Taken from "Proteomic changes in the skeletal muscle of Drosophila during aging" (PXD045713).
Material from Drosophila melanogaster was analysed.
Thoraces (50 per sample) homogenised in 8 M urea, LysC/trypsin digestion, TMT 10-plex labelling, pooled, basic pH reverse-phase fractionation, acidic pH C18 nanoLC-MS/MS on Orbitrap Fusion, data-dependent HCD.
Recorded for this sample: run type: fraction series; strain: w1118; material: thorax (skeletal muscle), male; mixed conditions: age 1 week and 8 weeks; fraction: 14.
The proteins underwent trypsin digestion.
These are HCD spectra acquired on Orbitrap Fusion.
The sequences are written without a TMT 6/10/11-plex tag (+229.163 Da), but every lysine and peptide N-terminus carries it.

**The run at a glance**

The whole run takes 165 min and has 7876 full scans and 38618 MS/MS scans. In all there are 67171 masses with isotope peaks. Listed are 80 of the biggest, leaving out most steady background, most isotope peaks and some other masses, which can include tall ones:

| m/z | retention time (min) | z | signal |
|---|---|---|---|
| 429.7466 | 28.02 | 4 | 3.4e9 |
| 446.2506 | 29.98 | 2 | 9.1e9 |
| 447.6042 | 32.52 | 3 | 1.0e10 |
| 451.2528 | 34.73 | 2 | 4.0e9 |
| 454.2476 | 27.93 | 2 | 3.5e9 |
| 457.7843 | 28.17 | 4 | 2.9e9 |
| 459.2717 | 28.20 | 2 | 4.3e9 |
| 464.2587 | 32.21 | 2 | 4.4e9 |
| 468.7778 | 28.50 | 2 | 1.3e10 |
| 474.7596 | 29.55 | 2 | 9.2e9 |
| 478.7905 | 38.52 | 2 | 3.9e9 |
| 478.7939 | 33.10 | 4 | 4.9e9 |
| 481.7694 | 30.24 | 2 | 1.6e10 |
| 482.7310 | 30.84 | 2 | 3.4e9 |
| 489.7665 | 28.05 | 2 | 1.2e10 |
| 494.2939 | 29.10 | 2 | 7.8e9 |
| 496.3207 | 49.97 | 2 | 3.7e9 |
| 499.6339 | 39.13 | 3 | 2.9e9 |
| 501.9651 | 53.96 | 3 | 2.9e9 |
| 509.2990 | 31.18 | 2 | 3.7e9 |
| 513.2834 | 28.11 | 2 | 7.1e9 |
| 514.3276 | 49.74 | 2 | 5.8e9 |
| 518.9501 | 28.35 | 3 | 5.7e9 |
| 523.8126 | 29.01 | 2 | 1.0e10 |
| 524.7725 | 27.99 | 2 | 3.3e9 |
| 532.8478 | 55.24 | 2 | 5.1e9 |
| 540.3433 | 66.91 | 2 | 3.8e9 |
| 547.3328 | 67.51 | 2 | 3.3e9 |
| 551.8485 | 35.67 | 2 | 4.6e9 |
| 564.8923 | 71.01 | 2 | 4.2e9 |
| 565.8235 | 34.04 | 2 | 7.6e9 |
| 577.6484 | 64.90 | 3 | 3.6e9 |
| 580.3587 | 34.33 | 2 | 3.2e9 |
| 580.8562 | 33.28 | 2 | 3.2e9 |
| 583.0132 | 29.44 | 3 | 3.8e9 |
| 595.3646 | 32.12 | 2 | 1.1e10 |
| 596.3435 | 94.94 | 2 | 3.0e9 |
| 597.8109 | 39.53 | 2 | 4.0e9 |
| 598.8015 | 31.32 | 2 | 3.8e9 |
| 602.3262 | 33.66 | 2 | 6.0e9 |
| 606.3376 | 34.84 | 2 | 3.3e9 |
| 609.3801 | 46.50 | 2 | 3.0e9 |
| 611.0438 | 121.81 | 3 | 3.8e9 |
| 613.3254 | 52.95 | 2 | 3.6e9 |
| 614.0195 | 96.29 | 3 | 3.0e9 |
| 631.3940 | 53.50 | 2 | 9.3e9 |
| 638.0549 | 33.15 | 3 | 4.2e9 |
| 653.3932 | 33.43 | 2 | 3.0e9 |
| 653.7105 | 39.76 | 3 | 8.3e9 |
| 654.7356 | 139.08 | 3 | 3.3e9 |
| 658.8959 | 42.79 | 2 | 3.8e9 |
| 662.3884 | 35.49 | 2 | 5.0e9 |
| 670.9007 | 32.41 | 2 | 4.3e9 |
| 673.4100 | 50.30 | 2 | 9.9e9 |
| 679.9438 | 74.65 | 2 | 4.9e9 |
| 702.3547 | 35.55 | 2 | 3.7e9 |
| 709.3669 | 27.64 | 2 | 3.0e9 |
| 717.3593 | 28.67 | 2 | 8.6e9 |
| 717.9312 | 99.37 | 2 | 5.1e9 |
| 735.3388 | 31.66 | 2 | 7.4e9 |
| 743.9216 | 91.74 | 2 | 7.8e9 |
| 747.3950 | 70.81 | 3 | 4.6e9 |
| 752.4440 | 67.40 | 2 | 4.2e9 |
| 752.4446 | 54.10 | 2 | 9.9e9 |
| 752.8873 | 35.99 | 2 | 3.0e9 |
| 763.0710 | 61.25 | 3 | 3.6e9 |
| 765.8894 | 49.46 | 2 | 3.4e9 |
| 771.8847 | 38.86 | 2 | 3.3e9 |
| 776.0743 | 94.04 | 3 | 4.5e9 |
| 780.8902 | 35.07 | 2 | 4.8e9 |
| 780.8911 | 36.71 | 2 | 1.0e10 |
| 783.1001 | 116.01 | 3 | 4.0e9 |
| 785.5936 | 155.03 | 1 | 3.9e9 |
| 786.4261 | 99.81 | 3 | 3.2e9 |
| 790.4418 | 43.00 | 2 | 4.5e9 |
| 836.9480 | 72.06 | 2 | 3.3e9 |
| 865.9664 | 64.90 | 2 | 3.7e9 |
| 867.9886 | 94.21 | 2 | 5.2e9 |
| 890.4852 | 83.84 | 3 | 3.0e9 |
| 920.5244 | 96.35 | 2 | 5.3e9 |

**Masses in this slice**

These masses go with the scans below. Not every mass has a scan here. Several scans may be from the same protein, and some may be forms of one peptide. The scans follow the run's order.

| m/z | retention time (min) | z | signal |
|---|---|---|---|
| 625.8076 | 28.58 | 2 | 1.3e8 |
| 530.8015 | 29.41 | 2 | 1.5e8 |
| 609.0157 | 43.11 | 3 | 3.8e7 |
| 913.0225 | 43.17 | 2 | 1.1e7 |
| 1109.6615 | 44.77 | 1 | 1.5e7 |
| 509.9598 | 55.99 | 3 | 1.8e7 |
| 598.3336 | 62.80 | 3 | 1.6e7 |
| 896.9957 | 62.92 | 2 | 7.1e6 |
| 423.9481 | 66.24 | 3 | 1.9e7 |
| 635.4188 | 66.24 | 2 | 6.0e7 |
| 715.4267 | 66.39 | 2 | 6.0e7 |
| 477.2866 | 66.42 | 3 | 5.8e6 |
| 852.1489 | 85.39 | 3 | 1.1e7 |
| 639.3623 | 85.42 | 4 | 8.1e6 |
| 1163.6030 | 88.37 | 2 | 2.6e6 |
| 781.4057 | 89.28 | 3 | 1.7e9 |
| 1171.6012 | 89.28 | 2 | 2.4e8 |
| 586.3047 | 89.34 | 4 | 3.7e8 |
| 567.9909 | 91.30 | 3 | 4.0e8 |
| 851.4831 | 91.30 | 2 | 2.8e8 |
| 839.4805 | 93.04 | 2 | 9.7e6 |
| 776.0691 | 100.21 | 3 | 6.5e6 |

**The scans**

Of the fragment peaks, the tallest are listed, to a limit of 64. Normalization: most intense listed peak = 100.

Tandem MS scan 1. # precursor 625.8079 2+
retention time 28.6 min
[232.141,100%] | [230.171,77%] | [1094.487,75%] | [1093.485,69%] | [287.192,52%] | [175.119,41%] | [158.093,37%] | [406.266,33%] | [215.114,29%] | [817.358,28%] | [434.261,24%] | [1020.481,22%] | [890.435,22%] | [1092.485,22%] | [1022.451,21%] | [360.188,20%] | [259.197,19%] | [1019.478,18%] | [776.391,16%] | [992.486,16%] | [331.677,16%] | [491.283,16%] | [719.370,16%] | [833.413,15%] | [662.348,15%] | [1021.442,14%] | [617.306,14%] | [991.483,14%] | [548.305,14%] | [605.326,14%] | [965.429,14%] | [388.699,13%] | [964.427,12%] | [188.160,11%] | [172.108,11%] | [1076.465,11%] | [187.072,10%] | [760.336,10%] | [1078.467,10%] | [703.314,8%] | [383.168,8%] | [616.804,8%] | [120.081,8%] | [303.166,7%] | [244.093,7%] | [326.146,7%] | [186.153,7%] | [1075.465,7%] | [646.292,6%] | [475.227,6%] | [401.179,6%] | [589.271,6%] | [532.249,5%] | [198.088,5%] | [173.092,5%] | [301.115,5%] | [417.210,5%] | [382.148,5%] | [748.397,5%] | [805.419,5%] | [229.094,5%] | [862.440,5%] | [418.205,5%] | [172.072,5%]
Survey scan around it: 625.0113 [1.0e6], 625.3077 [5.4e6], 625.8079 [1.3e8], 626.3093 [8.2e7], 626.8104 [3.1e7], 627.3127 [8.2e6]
ID: GFGGGGGGGGEGR
Reliability: 99%
Assignments:
ion	m/z
immonium F	120.081
y1-NH3	158.093
internal-GGG	172.072
y1	175.119
internal-GE	187.072
y2-NH3	215.114
internal-GGGG	229.094
tag ion	230.171
y2	232.141
internal-GGE	244.093
a1	259.197
b1	287.192
internal-GGGE	301.115
y4-NH3	401.179
a2	406.266
y4	418.205
b2	434.261
y5	475.227
b3	491.283
y6	532.249
b4	548.305
y7	589.271
b5	605.326
prec-H2O++	616.804
y8	646.292
b6	662.348
y9	703.314
b7	719.370
a8	748.397
y10	760.336
b8	776.391
a9	805.419
y11	817.358
b9	833.413
a10	862.440
b10	890.435
y12	964.427
y12 M+1	965.429
a11	991.483
a11 M+1	992.486
b11	1019.478
b11 M+1	1020.481

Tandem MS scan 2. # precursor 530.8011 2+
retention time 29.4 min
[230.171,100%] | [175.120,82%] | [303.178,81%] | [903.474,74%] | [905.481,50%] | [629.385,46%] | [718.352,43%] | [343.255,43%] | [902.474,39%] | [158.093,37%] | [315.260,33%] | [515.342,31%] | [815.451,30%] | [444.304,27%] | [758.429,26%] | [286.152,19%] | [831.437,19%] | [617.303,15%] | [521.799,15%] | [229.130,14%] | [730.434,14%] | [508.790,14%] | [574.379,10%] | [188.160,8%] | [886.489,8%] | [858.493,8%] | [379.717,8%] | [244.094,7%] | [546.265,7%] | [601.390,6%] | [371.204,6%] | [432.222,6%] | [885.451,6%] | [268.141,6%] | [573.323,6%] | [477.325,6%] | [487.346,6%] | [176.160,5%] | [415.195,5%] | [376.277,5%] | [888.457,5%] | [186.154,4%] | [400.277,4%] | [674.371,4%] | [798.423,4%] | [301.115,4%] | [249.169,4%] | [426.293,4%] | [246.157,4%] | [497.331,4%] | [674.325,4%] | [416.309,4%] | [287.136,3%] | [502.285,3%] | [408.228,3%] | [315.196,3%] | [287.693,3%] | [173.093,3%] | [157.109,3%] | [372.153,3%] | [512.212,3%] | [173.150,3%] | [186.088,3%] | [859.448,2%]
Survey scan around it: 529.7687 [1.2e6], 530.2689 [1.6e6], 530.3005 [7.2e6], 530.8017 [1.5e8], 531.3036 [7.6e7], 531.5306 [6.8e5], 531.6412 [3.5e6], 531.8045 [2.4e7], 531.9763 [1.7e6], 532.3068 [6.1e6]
ID: LTANEGAR
Reliability: 99%
Assignments:
ion	m/z
y1-H2O	157.109
y1-NH3	158.093
internal-TA	173.093
y1	175.120
internal-AN	186.088
y2-NH3	229.130
tag ion	230.171
internal-NE	244.094
y2	246.157
y3-NH3	286.152
internal-TAN	287.136
internal-NEG	301.115
y3	303.178
a1	315.260
b1	343.255
internal-ANEG	372.153
y4-NH3	415.195
a2	416.309
b2-H2O	426.293
y4	432.222
b2	444.304
a3	487.346
b3-H2O	497.331
b3	515.342
prec-H2O++	521.799
y5	546.265
a4	601.390
y6	617.303
b4	629.385
y7	718.352
a5	730.434
b5	758.429
b6-NH3	798.423
b6	815.451
a7	858.493
b7	886.489

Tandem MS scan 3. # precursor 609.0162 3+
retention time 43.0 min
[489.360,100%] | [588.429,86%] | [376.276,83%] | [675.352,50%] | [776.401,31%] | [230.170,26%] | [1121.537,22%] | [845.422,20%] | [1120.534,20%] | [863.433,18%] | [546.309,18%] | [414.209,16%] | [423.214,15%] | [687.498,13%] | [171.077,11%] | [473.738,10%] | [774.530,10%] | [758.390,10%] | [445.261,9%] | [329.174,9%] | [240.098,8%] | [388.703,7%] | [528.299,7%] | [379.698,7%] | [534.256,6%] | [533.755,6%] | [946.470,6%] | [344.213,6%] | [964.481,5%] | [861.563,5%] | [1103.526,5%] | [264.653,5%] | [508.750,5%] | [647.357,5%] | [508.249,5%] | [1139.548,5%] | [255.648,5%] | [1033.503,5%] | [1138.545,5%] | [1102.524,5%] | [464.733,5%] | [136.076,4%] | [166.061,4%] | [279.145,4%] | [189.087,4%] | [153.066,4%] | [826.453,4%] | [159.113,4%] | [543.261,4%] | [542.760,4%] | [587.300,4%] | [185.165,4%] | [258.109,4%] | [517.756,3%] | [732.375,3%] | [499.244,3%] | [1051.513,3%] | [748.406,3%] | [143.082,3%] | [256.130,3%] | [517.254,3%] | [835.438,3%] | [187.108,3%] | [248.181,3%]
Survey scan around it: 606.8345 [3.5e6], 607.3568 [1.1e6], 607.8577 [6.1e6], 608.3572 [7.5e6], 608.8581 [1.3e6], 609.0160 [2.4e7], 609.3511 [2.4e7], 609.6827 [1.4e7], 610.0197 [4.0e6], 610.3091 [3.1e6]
ID: NTTETSTSSVVIK
Reliability: 99%
Assignments:
ion	m/z
internal-SV-CO	159.113
internal-TS-H2O	171.077
internal-SV	187.108
internal-TS	189.087
tag ion	230.170
b1	344.213
y1	376.276
b2	445.261
y2	489.360
b3-H2O	528.299
b3	546.309
y3	588.429
a4	647.357
b4	675.352
y4	687.498
a5	748.406
b5-H2O	758.390
y5	774.530
b5	776.401
a6	835.438
b6-H2O	845.422
y6	861.563
b6	863.433
b7-H2O	946.470
b7	964.481
b8-H2O	1033.503
b8	1051.513
b9-H2O	1120.534
b9-H2O M+1	1121.537
b9	1138.545
b9 M+1	1139.548

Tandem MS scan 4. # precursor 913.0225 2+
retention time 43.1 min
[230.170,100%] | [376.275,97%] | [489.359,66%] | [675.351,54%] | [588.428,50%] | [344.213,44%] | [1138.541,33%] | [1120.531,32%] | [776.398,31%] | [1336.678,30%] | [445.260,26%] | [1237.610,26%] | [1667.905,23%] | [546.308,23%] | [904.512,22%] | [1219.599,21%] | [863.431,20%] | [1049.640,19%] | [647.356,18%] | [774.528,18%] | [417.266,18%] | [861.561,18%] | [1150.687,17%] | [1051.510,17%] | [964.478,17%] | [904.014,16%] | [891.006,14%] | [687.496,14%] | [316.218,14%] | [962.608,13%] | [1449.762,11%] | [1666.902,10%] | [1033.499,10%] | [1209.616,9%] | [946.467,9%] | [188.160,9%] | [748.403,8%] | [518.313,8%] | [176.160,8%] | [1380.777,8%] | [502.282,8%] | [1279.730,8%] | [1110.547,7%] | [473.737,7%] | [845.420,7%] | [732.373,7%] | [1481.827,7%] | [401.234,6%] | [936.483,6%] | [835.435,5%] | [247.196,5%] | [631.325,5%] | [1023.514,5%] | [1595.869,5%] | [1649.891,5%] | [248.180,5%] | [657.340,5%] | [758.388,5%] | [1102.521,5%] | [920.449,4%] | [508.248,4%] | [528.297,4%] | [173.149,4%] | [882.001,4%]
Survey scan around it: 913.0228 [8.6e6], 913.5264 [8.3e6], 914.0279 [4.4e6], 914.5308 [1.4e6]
Same neutral mass as scan 3, in a different charge state and at about the same time. Recurring here: scan 3's b8, b9, y1, y2, y3, y4, y5 and y6.
ID: NTTETSTSSVVIK
Reliability: 99%
Assignments:
ion	m/z
tag ion	230.170
a1	316.218
b1	344.213
y1	376.275
a2	417.266
b2	445.260
y2	489.359
a3	518.313
b3-H2O	528.297
b3	546.308
y3	588.428
a4	647.356
b4-H2O	657.340
b4	675.351
y4	687.496
a5	748.403
b5-H2O	758.388
y5	774.528
b5	776.398
a6	835.435
b6-H2O	845.420
y6	861.561
b6	863.431
prec-H2O++	904.014
prec-NH3++	904.512
a7	936.483
b7-H2O	946.467
y7	962.608
b7	964.478
a8	1023.514
b8-H2O	1033.499
y8	1049.640
b8	1051.510
a9	1110.547
b9-H2O	1120.531
b9	1138.541
y9	1150.687
a10	1209.616
b10-H2O	1219.599
b10	1237.610
y10	1279.730
b11	1336.678
y11	1380.777
b12	1449.762
y12	1481.827

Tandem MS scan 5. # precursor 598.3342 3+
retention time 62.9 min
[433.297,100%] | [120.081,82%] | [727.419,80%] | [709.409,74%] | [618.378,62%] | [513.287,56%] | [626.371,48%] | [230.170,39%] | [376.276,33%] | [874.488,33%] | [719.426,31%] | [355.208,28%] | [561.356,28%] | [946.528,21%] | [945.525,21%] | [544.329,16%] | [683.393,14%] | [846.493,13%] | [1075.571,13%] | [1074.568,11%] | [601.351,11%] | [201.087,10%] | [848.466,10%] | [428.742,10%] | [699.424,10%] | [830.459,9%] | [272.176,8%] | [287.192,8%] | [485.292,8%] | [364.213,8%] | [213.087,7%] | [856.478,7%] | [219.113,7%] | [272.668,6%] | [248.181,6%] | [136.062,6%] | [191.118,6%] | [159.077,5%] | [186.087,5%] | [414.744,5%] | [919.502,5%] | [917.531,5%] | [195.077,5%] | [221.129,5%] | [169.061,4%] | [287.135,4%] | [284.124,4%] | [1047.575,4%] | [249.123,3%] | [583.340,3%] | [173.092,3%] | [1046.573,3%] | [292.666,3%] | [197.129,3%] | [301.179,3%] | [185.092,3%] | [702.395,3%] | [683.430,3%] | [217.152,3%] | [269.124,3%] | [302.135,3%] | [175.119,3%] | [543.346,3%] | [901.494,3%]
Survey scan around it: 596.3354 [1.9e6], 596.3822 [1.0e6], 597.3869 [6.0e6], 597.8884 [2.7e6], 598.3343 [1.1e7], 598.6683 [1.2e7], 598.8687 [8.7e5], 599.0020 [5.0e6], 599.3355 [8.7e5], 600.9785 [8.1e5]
ID: GPELTFAETGQGK
Reliability: 99%
Assignments:
ion	m/z
immonium F	120.081
internal-TG	159.077
internal-AE-CO	173.092
internal-GQ	186.087
internal-FA-CO	191.118
internal-AE	201.087
y2++	217.152
internal-FA	219.113
internal-TF-CO	221.129
tag ion	230.170
internal-TF	249.123
internal-TGQ-H2O	269.124
y3-NH3++	272.668
internal-AET-H2O	284.124
internal-TGQ	287.135
b1	287.192
y4-NH3++	301.179
internal-AET	302.135
y1	376.276
y2	433.297
a3	485.292
b3	513.287
y3-H2O	543.346
y3-NH3	544.329
y3	561.356
y4-NH3	601.351
y4	618.378
b4	626.371
a5	699.424
y5-NH3	702.395
b5-H2O	709.409
y5	719.426
b5	727.419
y6-H2O	830.459
a6	846.493
y6	848.466
b6-H2O	856.478
b6	874.488
y7-H2O	901.494
a7	917.531
y7	919.502
b7	945.525
b7 M+1	946.528
a8	1046.573
a8 M+1	1047.575
b8	1074.568
b8 M+1	1075.571

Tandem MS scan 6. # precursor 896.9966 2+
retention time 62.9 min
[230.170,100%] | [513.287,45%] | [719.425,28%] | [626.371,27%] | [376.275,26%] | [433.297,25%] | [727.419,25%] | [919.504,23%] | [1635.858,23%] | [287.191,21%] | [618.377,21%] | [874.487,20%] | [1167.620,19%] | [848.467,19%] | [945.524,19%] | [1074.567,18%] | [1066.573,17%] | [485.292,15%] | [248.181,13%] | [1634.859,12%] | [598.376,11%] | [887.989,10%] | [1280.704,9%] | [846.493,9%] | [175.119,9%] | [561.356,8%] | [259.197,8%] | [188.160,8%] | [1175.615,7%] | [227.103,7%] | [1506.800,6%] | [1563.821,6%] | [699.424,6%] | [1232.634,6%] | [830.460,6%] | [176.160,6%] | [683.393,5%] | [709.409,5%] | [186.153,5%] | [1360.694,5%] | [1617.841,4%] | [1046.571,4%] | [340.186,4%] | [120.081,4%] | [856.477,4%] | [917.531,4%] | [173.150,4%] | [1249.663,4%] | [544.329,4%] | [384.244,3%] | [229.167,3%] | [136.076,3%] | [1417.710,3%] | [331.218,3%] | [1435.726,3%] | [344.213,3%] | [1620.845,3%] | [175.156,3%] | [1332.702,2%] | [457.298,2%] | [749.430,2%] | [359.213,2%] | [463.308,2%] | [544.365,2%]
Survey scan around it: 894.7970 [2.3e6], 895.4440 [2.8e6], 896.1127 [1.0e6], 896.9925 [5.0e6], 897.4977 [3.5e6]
The same neutral mass as scan 5, at another charge and at about the same time. Recurring here: that scan's b8, y1, y2, y3, y4, y5, y6 and y7.
ID: GPELTFAETGQGK
Reliability: 99%
Assignments:
ion	m/z
immonium F	120.081
internal-PE	227.103
tag ion	230.170
a1	259.197
b1	287.191
internal-PEL	340.186
y1	376.275
b2	384.244
y2	433.297
a3	485.292
b3	513.287
y3-NH3	544.329
y3	561.356
a4	598.376
y4	618.377
b4	626.371
a5	699.424
b5-H2O	709.409
y5	719.425
b5	727.419
y6-H2O	830.460
a6	846.493
y6	848.467
b6-H2O	856.477
b6	874.487
prec-H2O++	887.989
a7	917.531
y7	919.504
b7	945.524
a8	1046.571
y8	1066.573
b8	1074.567
y9	1167.620
b9	1175.615
b10	1232.634
y10	1280.704
a11	1332.702
b11	1360.694
b12	1417.710
y12	1506.800

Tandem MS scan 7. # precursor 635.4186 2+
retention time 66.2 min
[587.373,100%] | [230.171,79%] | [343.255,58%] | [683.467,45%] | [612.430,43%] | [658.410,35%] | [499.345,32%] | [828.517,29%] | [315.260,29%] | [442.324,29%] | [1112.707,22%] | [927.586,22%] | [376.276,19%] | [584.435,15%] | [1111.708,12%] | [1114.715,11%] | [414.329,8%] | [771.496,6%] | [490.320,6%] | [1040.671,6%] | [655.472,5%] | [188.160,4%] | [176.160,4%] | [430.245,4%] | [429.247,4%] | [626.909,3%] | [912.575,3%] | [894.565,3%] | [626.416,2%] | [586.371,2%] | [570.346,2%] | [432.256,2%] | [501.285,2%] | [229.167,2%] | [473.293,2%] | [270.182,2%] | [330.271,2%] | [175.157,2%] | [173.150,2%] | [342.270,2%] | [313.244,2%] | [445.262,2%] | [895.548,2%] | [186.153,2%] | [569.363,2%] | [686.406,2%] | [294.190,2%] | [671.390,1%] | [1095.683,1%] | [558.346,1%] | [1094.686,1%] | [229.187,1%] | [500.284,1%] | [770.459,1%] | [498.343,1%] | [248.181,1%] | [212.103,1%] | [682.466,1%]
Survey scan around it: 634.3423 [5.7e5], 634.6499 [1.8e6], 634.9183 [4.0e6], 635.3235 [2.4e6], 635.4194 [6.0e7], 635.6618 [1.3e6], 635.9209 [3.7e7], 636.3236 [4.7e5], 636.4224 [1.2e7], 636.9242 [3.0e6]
ID: LVGLAPNK
Reliability: 99%
Assignments:
ion	m/z
internal-PN	212.103
tag ion	230.171
internal-VGL	270.182
a1	315.260
b1	343.255
y1	376.276
a2	414.329
b2	442.324
y2-NH3	473.293
y2	490.320
b3	499.345
y3-H2O	569.363
y3-NH3	570.346
a4	584.435
y3	587.373
b4	612.430
prec-H2O++	626.416
prec-NH3++	626.909
a5	655.472
y4	658.410
b5	683.467
y5	771.496
y6	828.517
b7	894.565
y7	927.586

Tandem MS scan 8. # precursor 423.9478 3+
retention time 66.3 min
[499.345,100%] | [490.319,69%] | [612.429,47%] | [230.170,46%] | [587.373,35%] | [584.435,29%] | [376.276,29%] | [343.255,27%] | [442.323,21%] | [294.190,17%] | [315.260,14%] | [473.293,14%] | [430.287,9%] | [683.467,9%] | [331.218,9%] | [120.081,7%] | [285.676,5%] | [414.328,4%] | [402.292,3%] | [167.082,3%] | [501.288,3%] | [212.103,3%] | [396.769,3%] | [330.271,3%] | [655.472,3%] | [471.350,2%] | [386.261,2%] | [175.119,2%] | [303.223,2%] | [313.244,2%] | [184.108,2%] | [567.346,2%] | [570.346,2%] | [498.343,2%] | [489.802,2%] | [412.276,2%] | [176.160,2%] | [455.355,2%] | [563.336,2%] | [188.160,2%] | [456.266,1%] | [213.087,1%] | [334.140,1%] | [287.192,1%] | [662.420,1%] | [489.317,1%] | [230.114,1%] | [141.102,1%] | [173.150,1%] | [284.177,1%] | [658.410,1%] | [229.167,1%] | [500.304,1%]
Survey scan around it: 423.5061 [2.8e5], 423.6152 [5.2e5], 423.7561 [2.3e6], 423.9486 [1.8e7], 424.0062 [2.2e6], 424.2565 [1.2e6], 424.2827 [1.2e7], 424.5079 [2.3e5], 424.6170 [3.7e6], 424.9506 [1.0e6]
Same neutral mass as scan 7, at another charge and at about the same time. Recurring here: scan 7's b2, b3, b4, b5, y1, y2, y3 and y4.
ID: LVGLAPNK
Reliability: 99%
Assignments:
ion	m/z
internal-PN-CO	184.108
internal-PN	212.103
tag ion	230.170
y3-NH3++	285.676
y3++	294.190
a1	315.260
b1	343.255
y1	376.276
a2	414.328
b2	442.323
a3	471.350
y2-NH3	473.293
y2	490.319
b3	499.345
y3-NH3	570.346
a4	584.435
y3	587.373
b4	612.429
a5	655.472
y4	658.410
b5	683.467

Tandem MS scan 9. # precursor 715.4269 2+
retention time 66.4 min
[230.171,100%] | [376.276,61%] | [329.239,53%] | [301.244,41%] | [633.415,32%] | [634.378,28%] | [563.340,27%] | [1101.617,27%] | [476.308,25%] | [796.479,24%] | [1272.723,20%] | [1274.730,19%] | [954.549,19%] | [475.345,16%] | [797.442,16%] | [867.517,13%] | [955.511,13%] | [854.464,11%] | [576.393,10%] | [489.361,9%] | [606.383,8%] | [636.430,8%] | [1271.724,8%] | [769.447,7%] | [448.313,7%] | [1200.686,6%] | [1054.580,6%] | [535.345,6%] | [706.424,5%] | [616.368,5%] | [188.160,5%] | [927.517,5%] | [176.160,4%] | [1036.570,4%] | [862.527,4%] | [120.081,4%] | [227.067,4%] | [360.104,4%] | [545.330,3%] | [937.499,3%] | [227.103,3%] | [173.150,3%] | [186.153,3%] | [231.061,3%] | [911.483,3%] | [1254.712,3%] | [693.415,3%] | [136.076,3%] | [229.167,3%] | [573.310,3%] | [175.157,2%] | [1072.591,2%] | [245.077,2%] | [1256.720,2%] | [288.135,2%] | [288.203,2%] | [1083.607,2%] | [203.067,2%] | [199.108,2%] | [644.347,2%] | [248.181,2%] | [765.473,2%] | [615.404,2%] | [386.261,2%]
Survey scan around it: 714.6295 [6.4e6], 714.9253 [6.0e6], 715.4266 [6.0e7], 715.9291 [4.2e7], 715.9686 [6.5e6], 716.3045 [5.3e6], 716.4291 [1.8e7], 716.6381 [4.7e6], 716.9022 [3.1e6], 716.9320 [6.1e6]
ID: VFSAYGTVK
Reliability: 99%
Assignments:
ion	m/z
immonium F	120.081
immonium Y	136.076
tag ion	230.171
a1	301.244
b1	329.239
y1	376.276
a2	448.313
y2	475.345
b2	476.308
a3	535.345
b3-H2O	545.330
b3	563.340
y3	576.393
a4	606.383
y4-H2O	615.404
b4-H2O	616.368
y4	633.415
b4	634.378
prec-H2O++	706.424
a5	769.447
y5	796.479
b5	797.442
b6	854.464
y6	867.517
a7	927.517
b7-H2O	937.499
y7	954.549
b7	955.511
b8-H2O	1036.570
b8	1054.580
y8-H2O	1083.607
y8	1101.617

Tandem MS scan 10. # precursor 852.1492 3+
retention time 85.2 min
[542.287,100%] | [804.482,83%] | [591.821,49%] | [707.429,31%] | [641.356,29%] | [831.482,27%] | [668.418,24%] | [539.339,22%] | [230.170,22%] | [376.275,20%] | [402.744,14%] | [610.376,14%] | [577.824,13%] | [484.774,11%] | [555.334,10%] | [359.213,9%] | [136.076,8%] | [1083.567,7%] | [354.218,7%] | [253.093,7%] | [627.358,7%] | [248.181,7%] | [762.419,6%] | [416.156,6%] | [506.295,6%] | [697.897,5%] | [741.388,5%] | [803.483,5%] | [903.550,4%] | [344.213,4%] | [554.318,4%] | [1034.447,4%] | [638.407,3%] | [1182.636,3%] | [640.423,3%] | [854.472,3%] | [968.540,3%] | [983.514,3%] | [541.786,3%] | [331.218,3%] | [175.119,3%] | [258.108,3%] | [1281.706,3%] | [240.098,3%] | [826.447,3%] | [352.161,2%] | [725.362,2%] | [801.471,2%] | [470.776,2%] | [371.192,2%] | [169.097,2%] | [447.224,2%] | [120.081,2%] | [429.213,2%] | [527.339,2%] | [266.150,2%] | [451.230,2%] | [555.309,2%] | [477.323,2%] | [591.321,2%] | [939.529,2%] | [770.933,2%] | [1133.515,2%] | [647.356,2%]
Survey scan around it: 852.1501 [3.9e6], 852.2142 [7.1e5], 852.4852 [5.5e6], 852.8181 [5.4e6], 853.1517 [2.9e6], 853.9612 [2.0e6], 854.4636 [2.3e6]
ID: EPVIYHDVVLEQVPPAYK
Reliability: 99%
Assignments:
ion	m/z
immonium Y	136.076
internal-PA	169.097
tag ion	230.170
internal-EQ-H2O	240.098
internal-HD	253.093
internal-EQ	258.108
internal-PPA	266.150
a1	331.218
internal-HDV	352.161
y4++	354.218
b1	359.213
internal-LEQ	371.192
y1	376.275
y5++	402.744
internal-YHD	416.156
internal-PPAY	429.213
internal-HDVV	451.230
b6++	484.774
a3	527.339
y2	539.339
b7++	542.287
b3	555.334
b8++	591.821
y3	610.376
a4	640.423
b9++	641.356
b4	668.418
b10++	697.897
y4	707.429
internal-PVIYHD	725.362
b11++	762.419
a5	803.483
y5	804.482
b12++	826.447
b5	831.482
y6	903.550
b6	968.540
b7	1083.567
b8	1182.636
b9	1281.706

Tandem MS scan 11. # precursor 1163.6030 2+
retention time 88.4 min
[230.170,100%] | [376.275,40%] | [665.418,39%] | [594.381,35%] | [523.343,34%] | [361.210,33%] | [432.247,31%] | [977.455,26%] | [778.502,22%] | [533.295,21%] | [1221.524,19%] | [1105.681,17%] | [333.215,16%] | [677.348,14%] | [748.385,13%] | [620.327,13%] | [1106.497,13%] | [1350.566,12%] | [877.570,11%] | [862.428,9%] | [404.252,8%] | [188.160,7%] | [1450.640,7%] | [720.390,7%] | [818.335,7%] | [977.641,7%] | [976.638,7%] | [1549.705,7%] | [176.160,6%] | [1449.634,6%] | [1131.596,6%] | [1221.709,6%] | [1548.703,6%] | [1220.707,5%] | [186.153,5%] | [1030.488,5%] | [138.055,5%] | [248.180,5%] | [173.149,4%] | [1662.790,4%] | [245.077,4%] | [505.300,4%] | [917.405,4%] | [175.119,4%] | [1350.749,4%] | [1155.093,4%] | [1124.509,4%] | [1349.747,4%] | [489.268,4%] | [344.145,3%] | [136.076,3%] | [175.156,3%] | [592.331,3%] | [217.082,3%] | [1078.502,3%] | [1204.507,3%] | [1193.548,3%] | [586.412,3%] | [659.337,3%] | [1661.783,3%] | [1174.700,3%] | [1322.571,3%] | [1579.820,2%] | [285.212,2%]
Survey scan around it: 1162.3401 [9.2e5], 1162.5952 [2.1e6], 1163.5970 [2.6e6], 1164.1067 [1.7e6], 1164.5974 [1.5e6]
ID: MATSGANDEDEVVIAAFK
Reliability: 99%
Assignments:
ion	m/z
internal-DE-CO	217.082
tag ion	230.170
internal-DE	245.077
a1	333.215
internal-DEV	344.145
b1	361.210
y1	376.275
a2	404.252
b2	432.247
a3	505.300
y2	523.343
b3	533.295
a4	592.331
y3	594.381
b4	620.327
b5-H2O	659.337
y4	665.418
b5	677.348
a6	720.390
b6	748.385
y5	778.502
b7	862.428
y6	877.570
y7	976.638
b8	977.455
y7 M+1	977.641
a9	1078.502
y8	1105.681
b9	1106.497
prec-NH3++	1155.093
b10-NH3	1204.507
y9	1220.707
b10	1221.524
y9 M+1	1221.709
a11	1322.571
y10	1349.747
b11	1350.566
y10 M+1	1350.749
b12	1449.634
b12 M+1	1450.640
b13	1548.703
b13 M+1	1549.705
b14	1661.783
b14 M+1	1662.790

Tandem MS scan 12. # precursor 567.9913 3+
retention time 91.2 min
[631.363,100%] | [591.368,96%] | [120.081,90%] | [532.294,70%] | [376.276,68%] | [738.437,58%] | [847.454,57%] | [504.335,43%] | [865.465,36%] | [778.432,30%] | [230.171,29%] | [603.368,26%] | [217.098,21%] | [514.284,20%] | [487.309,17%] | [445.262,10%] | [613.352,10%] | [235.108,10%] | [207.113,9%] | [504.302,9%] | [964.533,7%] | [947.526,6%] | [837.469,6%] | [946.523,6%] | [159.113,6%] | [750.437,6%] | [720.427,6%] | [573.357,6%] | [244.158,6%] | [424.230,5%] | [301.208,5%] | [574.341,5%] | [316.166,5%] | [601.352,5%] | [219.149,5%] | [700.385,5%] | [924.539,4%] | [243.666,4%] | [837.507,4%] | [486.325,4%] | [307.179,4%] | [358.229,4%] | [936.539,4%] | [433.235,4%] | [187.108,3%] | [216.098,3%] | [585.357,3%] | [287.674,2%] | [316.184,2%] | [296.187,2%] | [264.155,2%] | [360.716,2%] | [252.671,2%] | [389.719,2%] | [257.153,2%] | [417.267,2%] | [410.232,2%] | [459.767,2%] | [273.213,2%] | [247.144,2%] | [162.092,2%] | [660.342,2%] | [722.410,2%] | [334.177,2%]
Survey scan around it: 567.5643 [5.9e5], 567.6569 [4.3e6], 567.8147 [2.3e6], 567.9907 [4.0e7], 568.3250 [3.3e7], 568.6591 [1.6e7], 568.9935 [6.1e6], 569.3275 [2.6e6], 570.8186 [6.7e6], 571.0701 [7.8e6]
ID: AGSSVFSVFSQK
Reliability: 99%
Assignments:
ion	m/z
immonium F	120.081
internal-SV-CO	159.113
internal-SV	187.108
internal-FS-CO	207.113
internal-SQ	216.098
internal-FS-H2O	217.098
internal-VF-CO	219.149
tag ion	230.171
internal-FS	235.108
y2-NH3++	244.158
internal-VF	247.144
y2++	252.671
a1	273.213
y3-NH3++	287.674
y3++	296.187
b1	301.208
internal-SVF-H2O	316.166
internal-SVF	334.177
b2	358.229
y4-H2O++	360.716
y1	376.276
a3	417.267
b3	445.262
y2-H2O	486.325
y2-NH3	487.309
a4	504.302
y2	504.335
b4-H2O	514.284
b4	532.294
y3-H2O	573.357
y3-NH3	574.341
y3	591.368
a5	603.368
b5-H2O	613.352
b5	631.363
y4-H2O	720.427
y4	738.437
a6	750.437
b6	778.432
a7	837.469
y5	837.507
b7-H2O	847.454
b7	865.465
y6	924.539
a8	936.539
b8-H2O	946.523
b8-H2O M+1	947.526
b8	964.533

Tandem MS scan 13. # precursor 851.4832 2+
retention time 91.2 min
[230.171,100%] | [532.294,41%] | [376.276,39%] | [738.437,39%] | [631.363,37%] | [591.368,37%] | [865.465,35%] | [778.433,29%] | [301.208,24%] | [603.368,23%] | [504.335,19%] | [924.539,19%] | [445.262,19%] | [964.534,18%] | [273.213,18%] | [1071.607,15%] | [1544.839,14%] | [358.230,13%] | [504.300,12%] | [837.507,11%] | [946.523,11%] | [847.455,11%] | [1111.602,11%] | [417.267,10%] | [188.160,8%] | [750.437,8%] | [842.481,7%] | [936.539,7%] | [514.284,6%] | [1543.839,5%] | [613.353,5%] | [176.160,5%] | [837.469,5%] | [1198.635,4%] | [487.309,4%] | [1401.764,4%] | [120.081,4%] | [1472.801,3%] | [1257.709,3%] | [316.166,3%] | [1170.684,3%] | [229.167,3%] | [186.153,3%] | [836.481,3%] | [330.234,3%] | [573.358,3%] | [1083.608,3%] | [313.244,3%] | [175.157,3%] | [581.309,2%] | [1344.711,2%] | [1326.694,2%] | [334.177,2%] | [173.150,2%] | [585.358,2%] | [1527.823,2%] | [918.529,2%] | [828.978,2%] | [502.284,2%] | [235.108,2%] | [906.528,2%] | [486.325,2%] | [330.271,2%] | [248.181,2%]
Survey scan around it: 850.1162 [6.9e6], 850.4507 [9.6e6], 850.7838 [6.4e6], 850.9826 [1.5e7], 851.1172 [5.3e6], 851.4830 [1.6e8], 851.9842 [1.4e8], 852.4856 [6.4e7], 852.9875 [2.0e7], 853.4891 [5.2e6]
The same neutral mass as scan 12, in a different charge state and at about the same time. Recurring here: that scan's b7, b8, y1, y2, y3, y4, y5 and y6.
ID: AGSSVFSVFSQK
Reliability: 99%
Assignments:
ion	m/z
immonium F	120.081
tag ion	230.171
internal-FS	235.108
a1	273.213
b1	301.208
internal-SVF-H2O	316.166
a2	330.234
internal-SVF	334.177
b2	358.230
y1	376.276
a3	417.267
b3	445.262
y2-H2O	486.325
y2-NH3	487.309
a4	504.300
y2	504.335
b4-H2O	514.284
b4	532.294
y3-H2O	573.358
y3	591.368
a5	603.368
b5-H2O	613.353
b5	631.363
y4	738.437
a6	750.437
b6	778.433
a7	837.469
y5	837.507
prec-H2O++	842.481
b7-H2O	847.455
b7	865.465
y6-H2O	906.528
y6	924.539
a8	936.539
b8-H2O	946.523
b8	964.534
y7	1071.607
a9	1083.608
b9	1111.602
y8	1170.684
b10	1198.635
y9	1257.709
b11	1326.694
y11	1401.764

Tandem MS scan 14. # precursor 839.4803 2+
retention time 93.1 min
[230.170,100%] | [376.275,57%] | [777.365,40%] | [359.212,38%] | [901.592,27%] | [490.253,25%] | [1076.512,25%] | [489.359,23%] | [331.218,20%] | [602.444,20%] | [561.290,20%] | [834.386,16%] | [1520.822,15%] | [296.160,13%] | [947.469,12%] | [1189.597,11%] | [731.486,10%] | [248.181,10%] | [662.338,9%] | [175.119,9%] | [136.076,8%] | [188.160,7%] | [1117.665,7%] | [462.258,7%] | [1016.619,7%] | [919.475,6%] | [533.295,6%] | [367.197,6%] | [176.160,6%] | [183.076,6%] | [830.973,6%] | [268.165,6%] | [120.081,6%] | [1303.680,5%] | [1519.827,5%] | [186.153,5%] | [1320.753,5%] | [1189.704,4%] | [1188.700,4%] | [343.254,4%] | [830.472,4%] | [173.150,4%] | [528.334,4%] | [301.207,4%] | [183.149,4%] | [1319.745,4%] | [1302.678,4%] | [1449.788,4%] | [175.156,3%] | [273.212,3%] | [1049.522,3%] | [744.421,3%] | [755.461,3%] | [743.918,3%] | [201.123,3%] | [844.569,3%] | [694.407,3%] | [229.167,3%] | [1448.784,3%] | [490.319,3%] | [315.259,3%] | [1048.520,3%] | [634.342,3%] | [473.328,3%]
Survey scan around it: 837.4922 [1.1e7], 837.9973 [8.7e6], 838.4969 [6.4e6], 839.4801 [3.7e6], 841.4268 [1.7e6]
ID: EMATDGLELLK
Reliability: 99%
Assignments:
ion	m/z
tag ion	230.170
a1	331.218
b1	359.212
y1	376.275
a2	462.258
y2	489.359
b2	490.253
a3	533.295
b3	561.290
y3	602.444
a4	634.342
b4	662.338
y4	731.486
b5	777.365
prec-H2O++	830.472
prec-H2O++ M+1	830.973
b6	834.386
y5	844.569
y6	901.592
a7	919.475
b7	947.469
y7	1016.619
a8	1048.520
a8 M+1	1049.522
b8	1076.512
y8	1117.665
y9	1188.700
b9	1189.597
y9 M+1	1189.704
b10	1302.678
b10 M+1	1303.680
y10	1319.745
y10 M+1	1320.753

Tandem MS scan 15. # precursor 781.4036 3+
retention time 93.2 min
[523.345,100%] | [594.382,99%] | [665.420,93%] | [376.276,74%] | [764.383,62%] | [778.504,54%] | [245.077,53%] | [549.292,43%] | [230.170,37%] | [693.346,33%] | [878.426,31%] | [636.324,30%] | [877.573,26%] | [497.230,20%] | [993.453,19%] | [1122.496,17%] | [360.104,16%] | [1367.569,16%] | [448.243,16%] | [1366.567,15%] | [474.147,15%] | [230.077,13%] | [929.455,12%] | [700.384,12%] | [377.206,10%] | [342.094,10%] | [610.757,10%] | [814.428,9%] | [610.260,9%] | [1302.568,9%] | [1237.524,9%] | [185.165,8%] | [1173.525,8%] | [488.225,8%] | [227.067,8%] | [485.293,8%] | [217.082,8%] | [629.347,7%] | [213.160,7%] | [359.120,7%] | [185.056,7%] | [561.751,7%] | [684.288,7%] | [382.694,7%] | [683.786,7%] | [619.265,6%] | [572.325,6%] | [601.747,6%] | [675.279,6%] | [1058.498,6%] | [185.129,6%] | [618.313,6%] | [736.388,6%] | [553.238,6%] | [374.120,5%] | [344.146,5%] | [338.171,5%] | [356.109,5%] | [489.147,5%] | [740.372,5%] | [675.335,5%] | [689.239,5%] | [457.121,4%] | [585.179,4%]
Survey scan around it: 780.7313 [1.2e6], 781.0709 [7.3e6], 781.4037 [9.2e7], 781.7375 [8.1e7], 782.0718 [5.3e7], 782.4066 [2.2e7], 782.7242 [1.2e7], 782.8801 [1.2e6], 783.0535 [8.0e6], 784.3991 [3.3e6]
Compared with scan 11, this peptide measures about 16.00 Da heavier. Recurring here: scan 11's y1, y2, y3, y4, y5 and y6. Moved by the same mass: that scan's b1 to 377.206, b2 to 448.243, b3 to 549.292, b4 to 636.324, b5 to 693.346.
ID: M(+15.99)ATSGANDEDEVVIAAFK
Reliability: 99%
Assignments:
ion	m/z
internal-IA	185.129
internal-VI-CO	185.165
internal-VI	213.160
internal-DE-CO	217.082
internal-DE-H2O	227.067
internal-ND	230.077
tag ion	230.170
internal-DE	245.077
internal-DED-H2O	342.094
internal-DEV	344.146
internal-EDE-H2O	356.109
internal-NDE	359.120
internal-DED	360.104
internal-EDE	374.120
y1	376.276
b1	377.206
b2	448.243
internal-NDED	474.147
b3-CH4SO	485.293
internal-DEDE	489.147
y2	523.345
b3	549.292
b4-CH4SO	572.325
y3	594.382
b4-H2O	618.313
b5-CH4SO	629.347
b4	636.324
y4	665.420
b5-H2O	675.335
b5	693.346
b6-CH4SO	700.384
a6	736.388
b6	764.383
y5	778.504
b7-CH4SO	814.428
y6	877.573
b7	878.426
b8-CH4SO	929.455
b8	993.453
b9-CH4SO	1058.498
b9	1122.496
b10-CH4SO	1173.525
b10	1237.524
b11-CH4SO	1302.568
b11	1366.567
b11 M+1	1367.569

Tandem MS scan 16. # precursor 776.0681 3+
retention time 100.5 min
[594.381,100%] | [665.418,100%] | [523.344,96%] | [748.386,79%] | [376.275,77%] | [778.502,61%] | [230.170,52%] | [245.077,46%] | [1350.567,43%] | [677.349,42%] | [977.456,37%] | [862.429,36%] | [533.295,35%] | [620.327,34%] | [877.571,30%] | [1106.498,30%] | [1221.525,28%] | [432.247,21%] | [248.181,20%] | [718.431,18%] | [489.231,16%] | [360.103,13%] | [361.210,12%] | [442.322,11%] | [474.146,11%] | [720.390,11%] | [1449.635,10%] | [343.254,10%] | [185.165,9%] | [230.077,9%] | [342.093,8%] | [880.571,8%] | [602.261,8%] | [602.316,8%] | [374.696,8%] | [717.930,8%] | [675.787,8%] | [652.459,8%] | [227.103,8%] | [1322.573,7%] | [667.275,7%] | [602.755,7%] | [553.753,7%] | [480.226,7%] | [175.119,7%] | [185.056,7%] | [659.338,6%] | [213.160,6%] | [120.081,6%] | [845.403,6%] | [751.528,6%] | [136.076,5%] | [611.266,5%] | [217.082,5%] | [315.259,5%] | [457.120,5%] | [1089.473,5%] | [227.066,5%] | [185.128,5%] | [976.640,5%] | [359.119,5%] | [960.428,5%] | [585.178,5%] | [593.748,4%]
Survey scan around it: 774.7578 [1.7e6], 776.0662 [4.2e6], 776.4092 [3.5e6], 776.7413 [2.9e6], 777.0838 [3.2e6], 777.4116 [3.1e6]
Same neutral mass as scan 11, in a different charge state, but 12 min later. The peaks in common include scan 11's b12, y1, y2, y3, y4, y5, y6 and y7.
ID: MATSGANDEDEVVIAAFK
Reliability: 90%
Assignments:
ion	m/z
immonium F	120.081
internal-IA	185.128
internal-VI-CO	185.165
internal-VI	213.160
internal-DE-CO	217.082
internal-DE-H2O	227.066
internal-ND	230.077
tag ion	230.170
internal-DE	245.077
internal-DED-H2O	342.093
internal-NDE	359.119
internal-DED	360.103
b1	361.210
y1	376.275
b2	432.247
internal-NDED	474.146
y2	523.344
b3	533.295
y3	594.381
b4-H2O	602.316
b4	620.327
b5-H2O	659.338
y4	665.418
b5	677.349
a6	720.390
b6	748.386
y5	778.502
b7-NH3	845.403
b7	862.429
y6	877.571
b8-NH3	960.428
y7	976.640
b8	977.456
b9-NH3	1089.473
b9	1106.498
b10	1221.525
a11	1322.573
b11	1350.567
b12	1449.635

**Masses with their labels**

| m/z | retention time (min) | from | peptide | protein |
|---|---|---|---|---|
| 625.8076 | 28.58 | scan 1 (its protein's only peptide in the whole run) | GFGGGGGGGGEGR | Rm62 (rests on one peptide) |
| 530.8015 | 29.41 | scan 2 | LTANEGAR | l(2)gl |
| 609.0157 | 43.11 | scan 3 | NTTETSTSSVVIK | l(2)gl |
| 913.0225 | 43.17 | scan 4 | NTTETSTSSVVIK | l(2)gl |
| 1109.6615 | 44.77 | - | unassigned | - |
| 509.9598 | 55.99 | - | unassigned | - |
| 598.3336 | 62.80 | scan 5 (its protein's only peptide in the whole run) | GPELTFAETGQGK | axo (rests on one peptide) |
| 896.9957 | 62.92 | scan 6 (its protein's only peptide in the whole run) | GPELTFAETGQGK | axo (rests on one peptide) |
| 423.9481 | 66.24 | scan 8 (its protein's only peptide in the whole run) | LVGLAPNK | MIP04546p (C6SUV9) (rests on one peptide) |
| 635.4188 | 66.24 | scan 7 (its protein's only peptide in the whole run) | LVGLAPNK | MIP04546p (C6SUV9) (rests on one peptide) |
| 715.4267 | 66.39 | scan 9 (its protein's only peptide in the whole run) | VFSAYGTVK | bol (rests on one peptide) |
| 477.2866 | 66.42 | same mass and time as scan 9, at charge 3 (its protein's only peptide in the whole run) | VFSAYGTVK | bol (rests on one peptide) |
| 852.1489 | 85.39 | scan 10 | EPVIYHDVVLEQVPPAYK | l(2)gl |
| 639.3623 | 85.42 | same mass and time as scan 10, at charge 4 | EPVIYHDVVLEQVPPAYK | l(2)gl |
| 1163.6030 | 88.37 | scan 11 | MATSGANDEDEVVIAAFK | Mlc2 |
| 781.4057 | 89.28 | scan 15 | M(+15.99)ATSGANDEDEVVIAAFK | Mlc2 |
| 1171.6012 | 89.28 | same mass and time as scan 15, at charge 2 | M(+15.99)ATSGANDEDEVVIAAFK | Mlc2 |
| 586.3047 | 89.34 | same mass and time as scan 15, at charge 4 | M(+15.99)ATSGANDEDEVVIAAFK | Mlc2 |
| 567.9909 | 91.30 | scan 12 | AGSSVFSVFSQK | Mlc2 |
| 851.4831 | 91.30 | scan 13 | AGSSVFSVFSQK | Mlc2 |
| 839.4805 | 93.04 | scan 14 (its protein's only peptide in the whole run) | EMATDGLELLK | Npc1a (rests on one peptide) |
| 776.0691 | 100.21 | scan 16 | MATSGANDEDEVVIAAFK | Mlc2 |

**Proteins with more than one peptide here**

- Scans 2, 3, 4 and 10: 3 peptides of Lethal(2) giant larvae protein (l(2)gl, P08111). These scans cover residues 164-181, 837-844 and 1120-1132 of its 1161 residues.
- Scans 11, 12, 13, 15 and 16: 2 peptides of Myosin regulatory light chain 2 (Mlc2, P18432). These scans cover residues 64-75 and 140-157 of its 222 residues.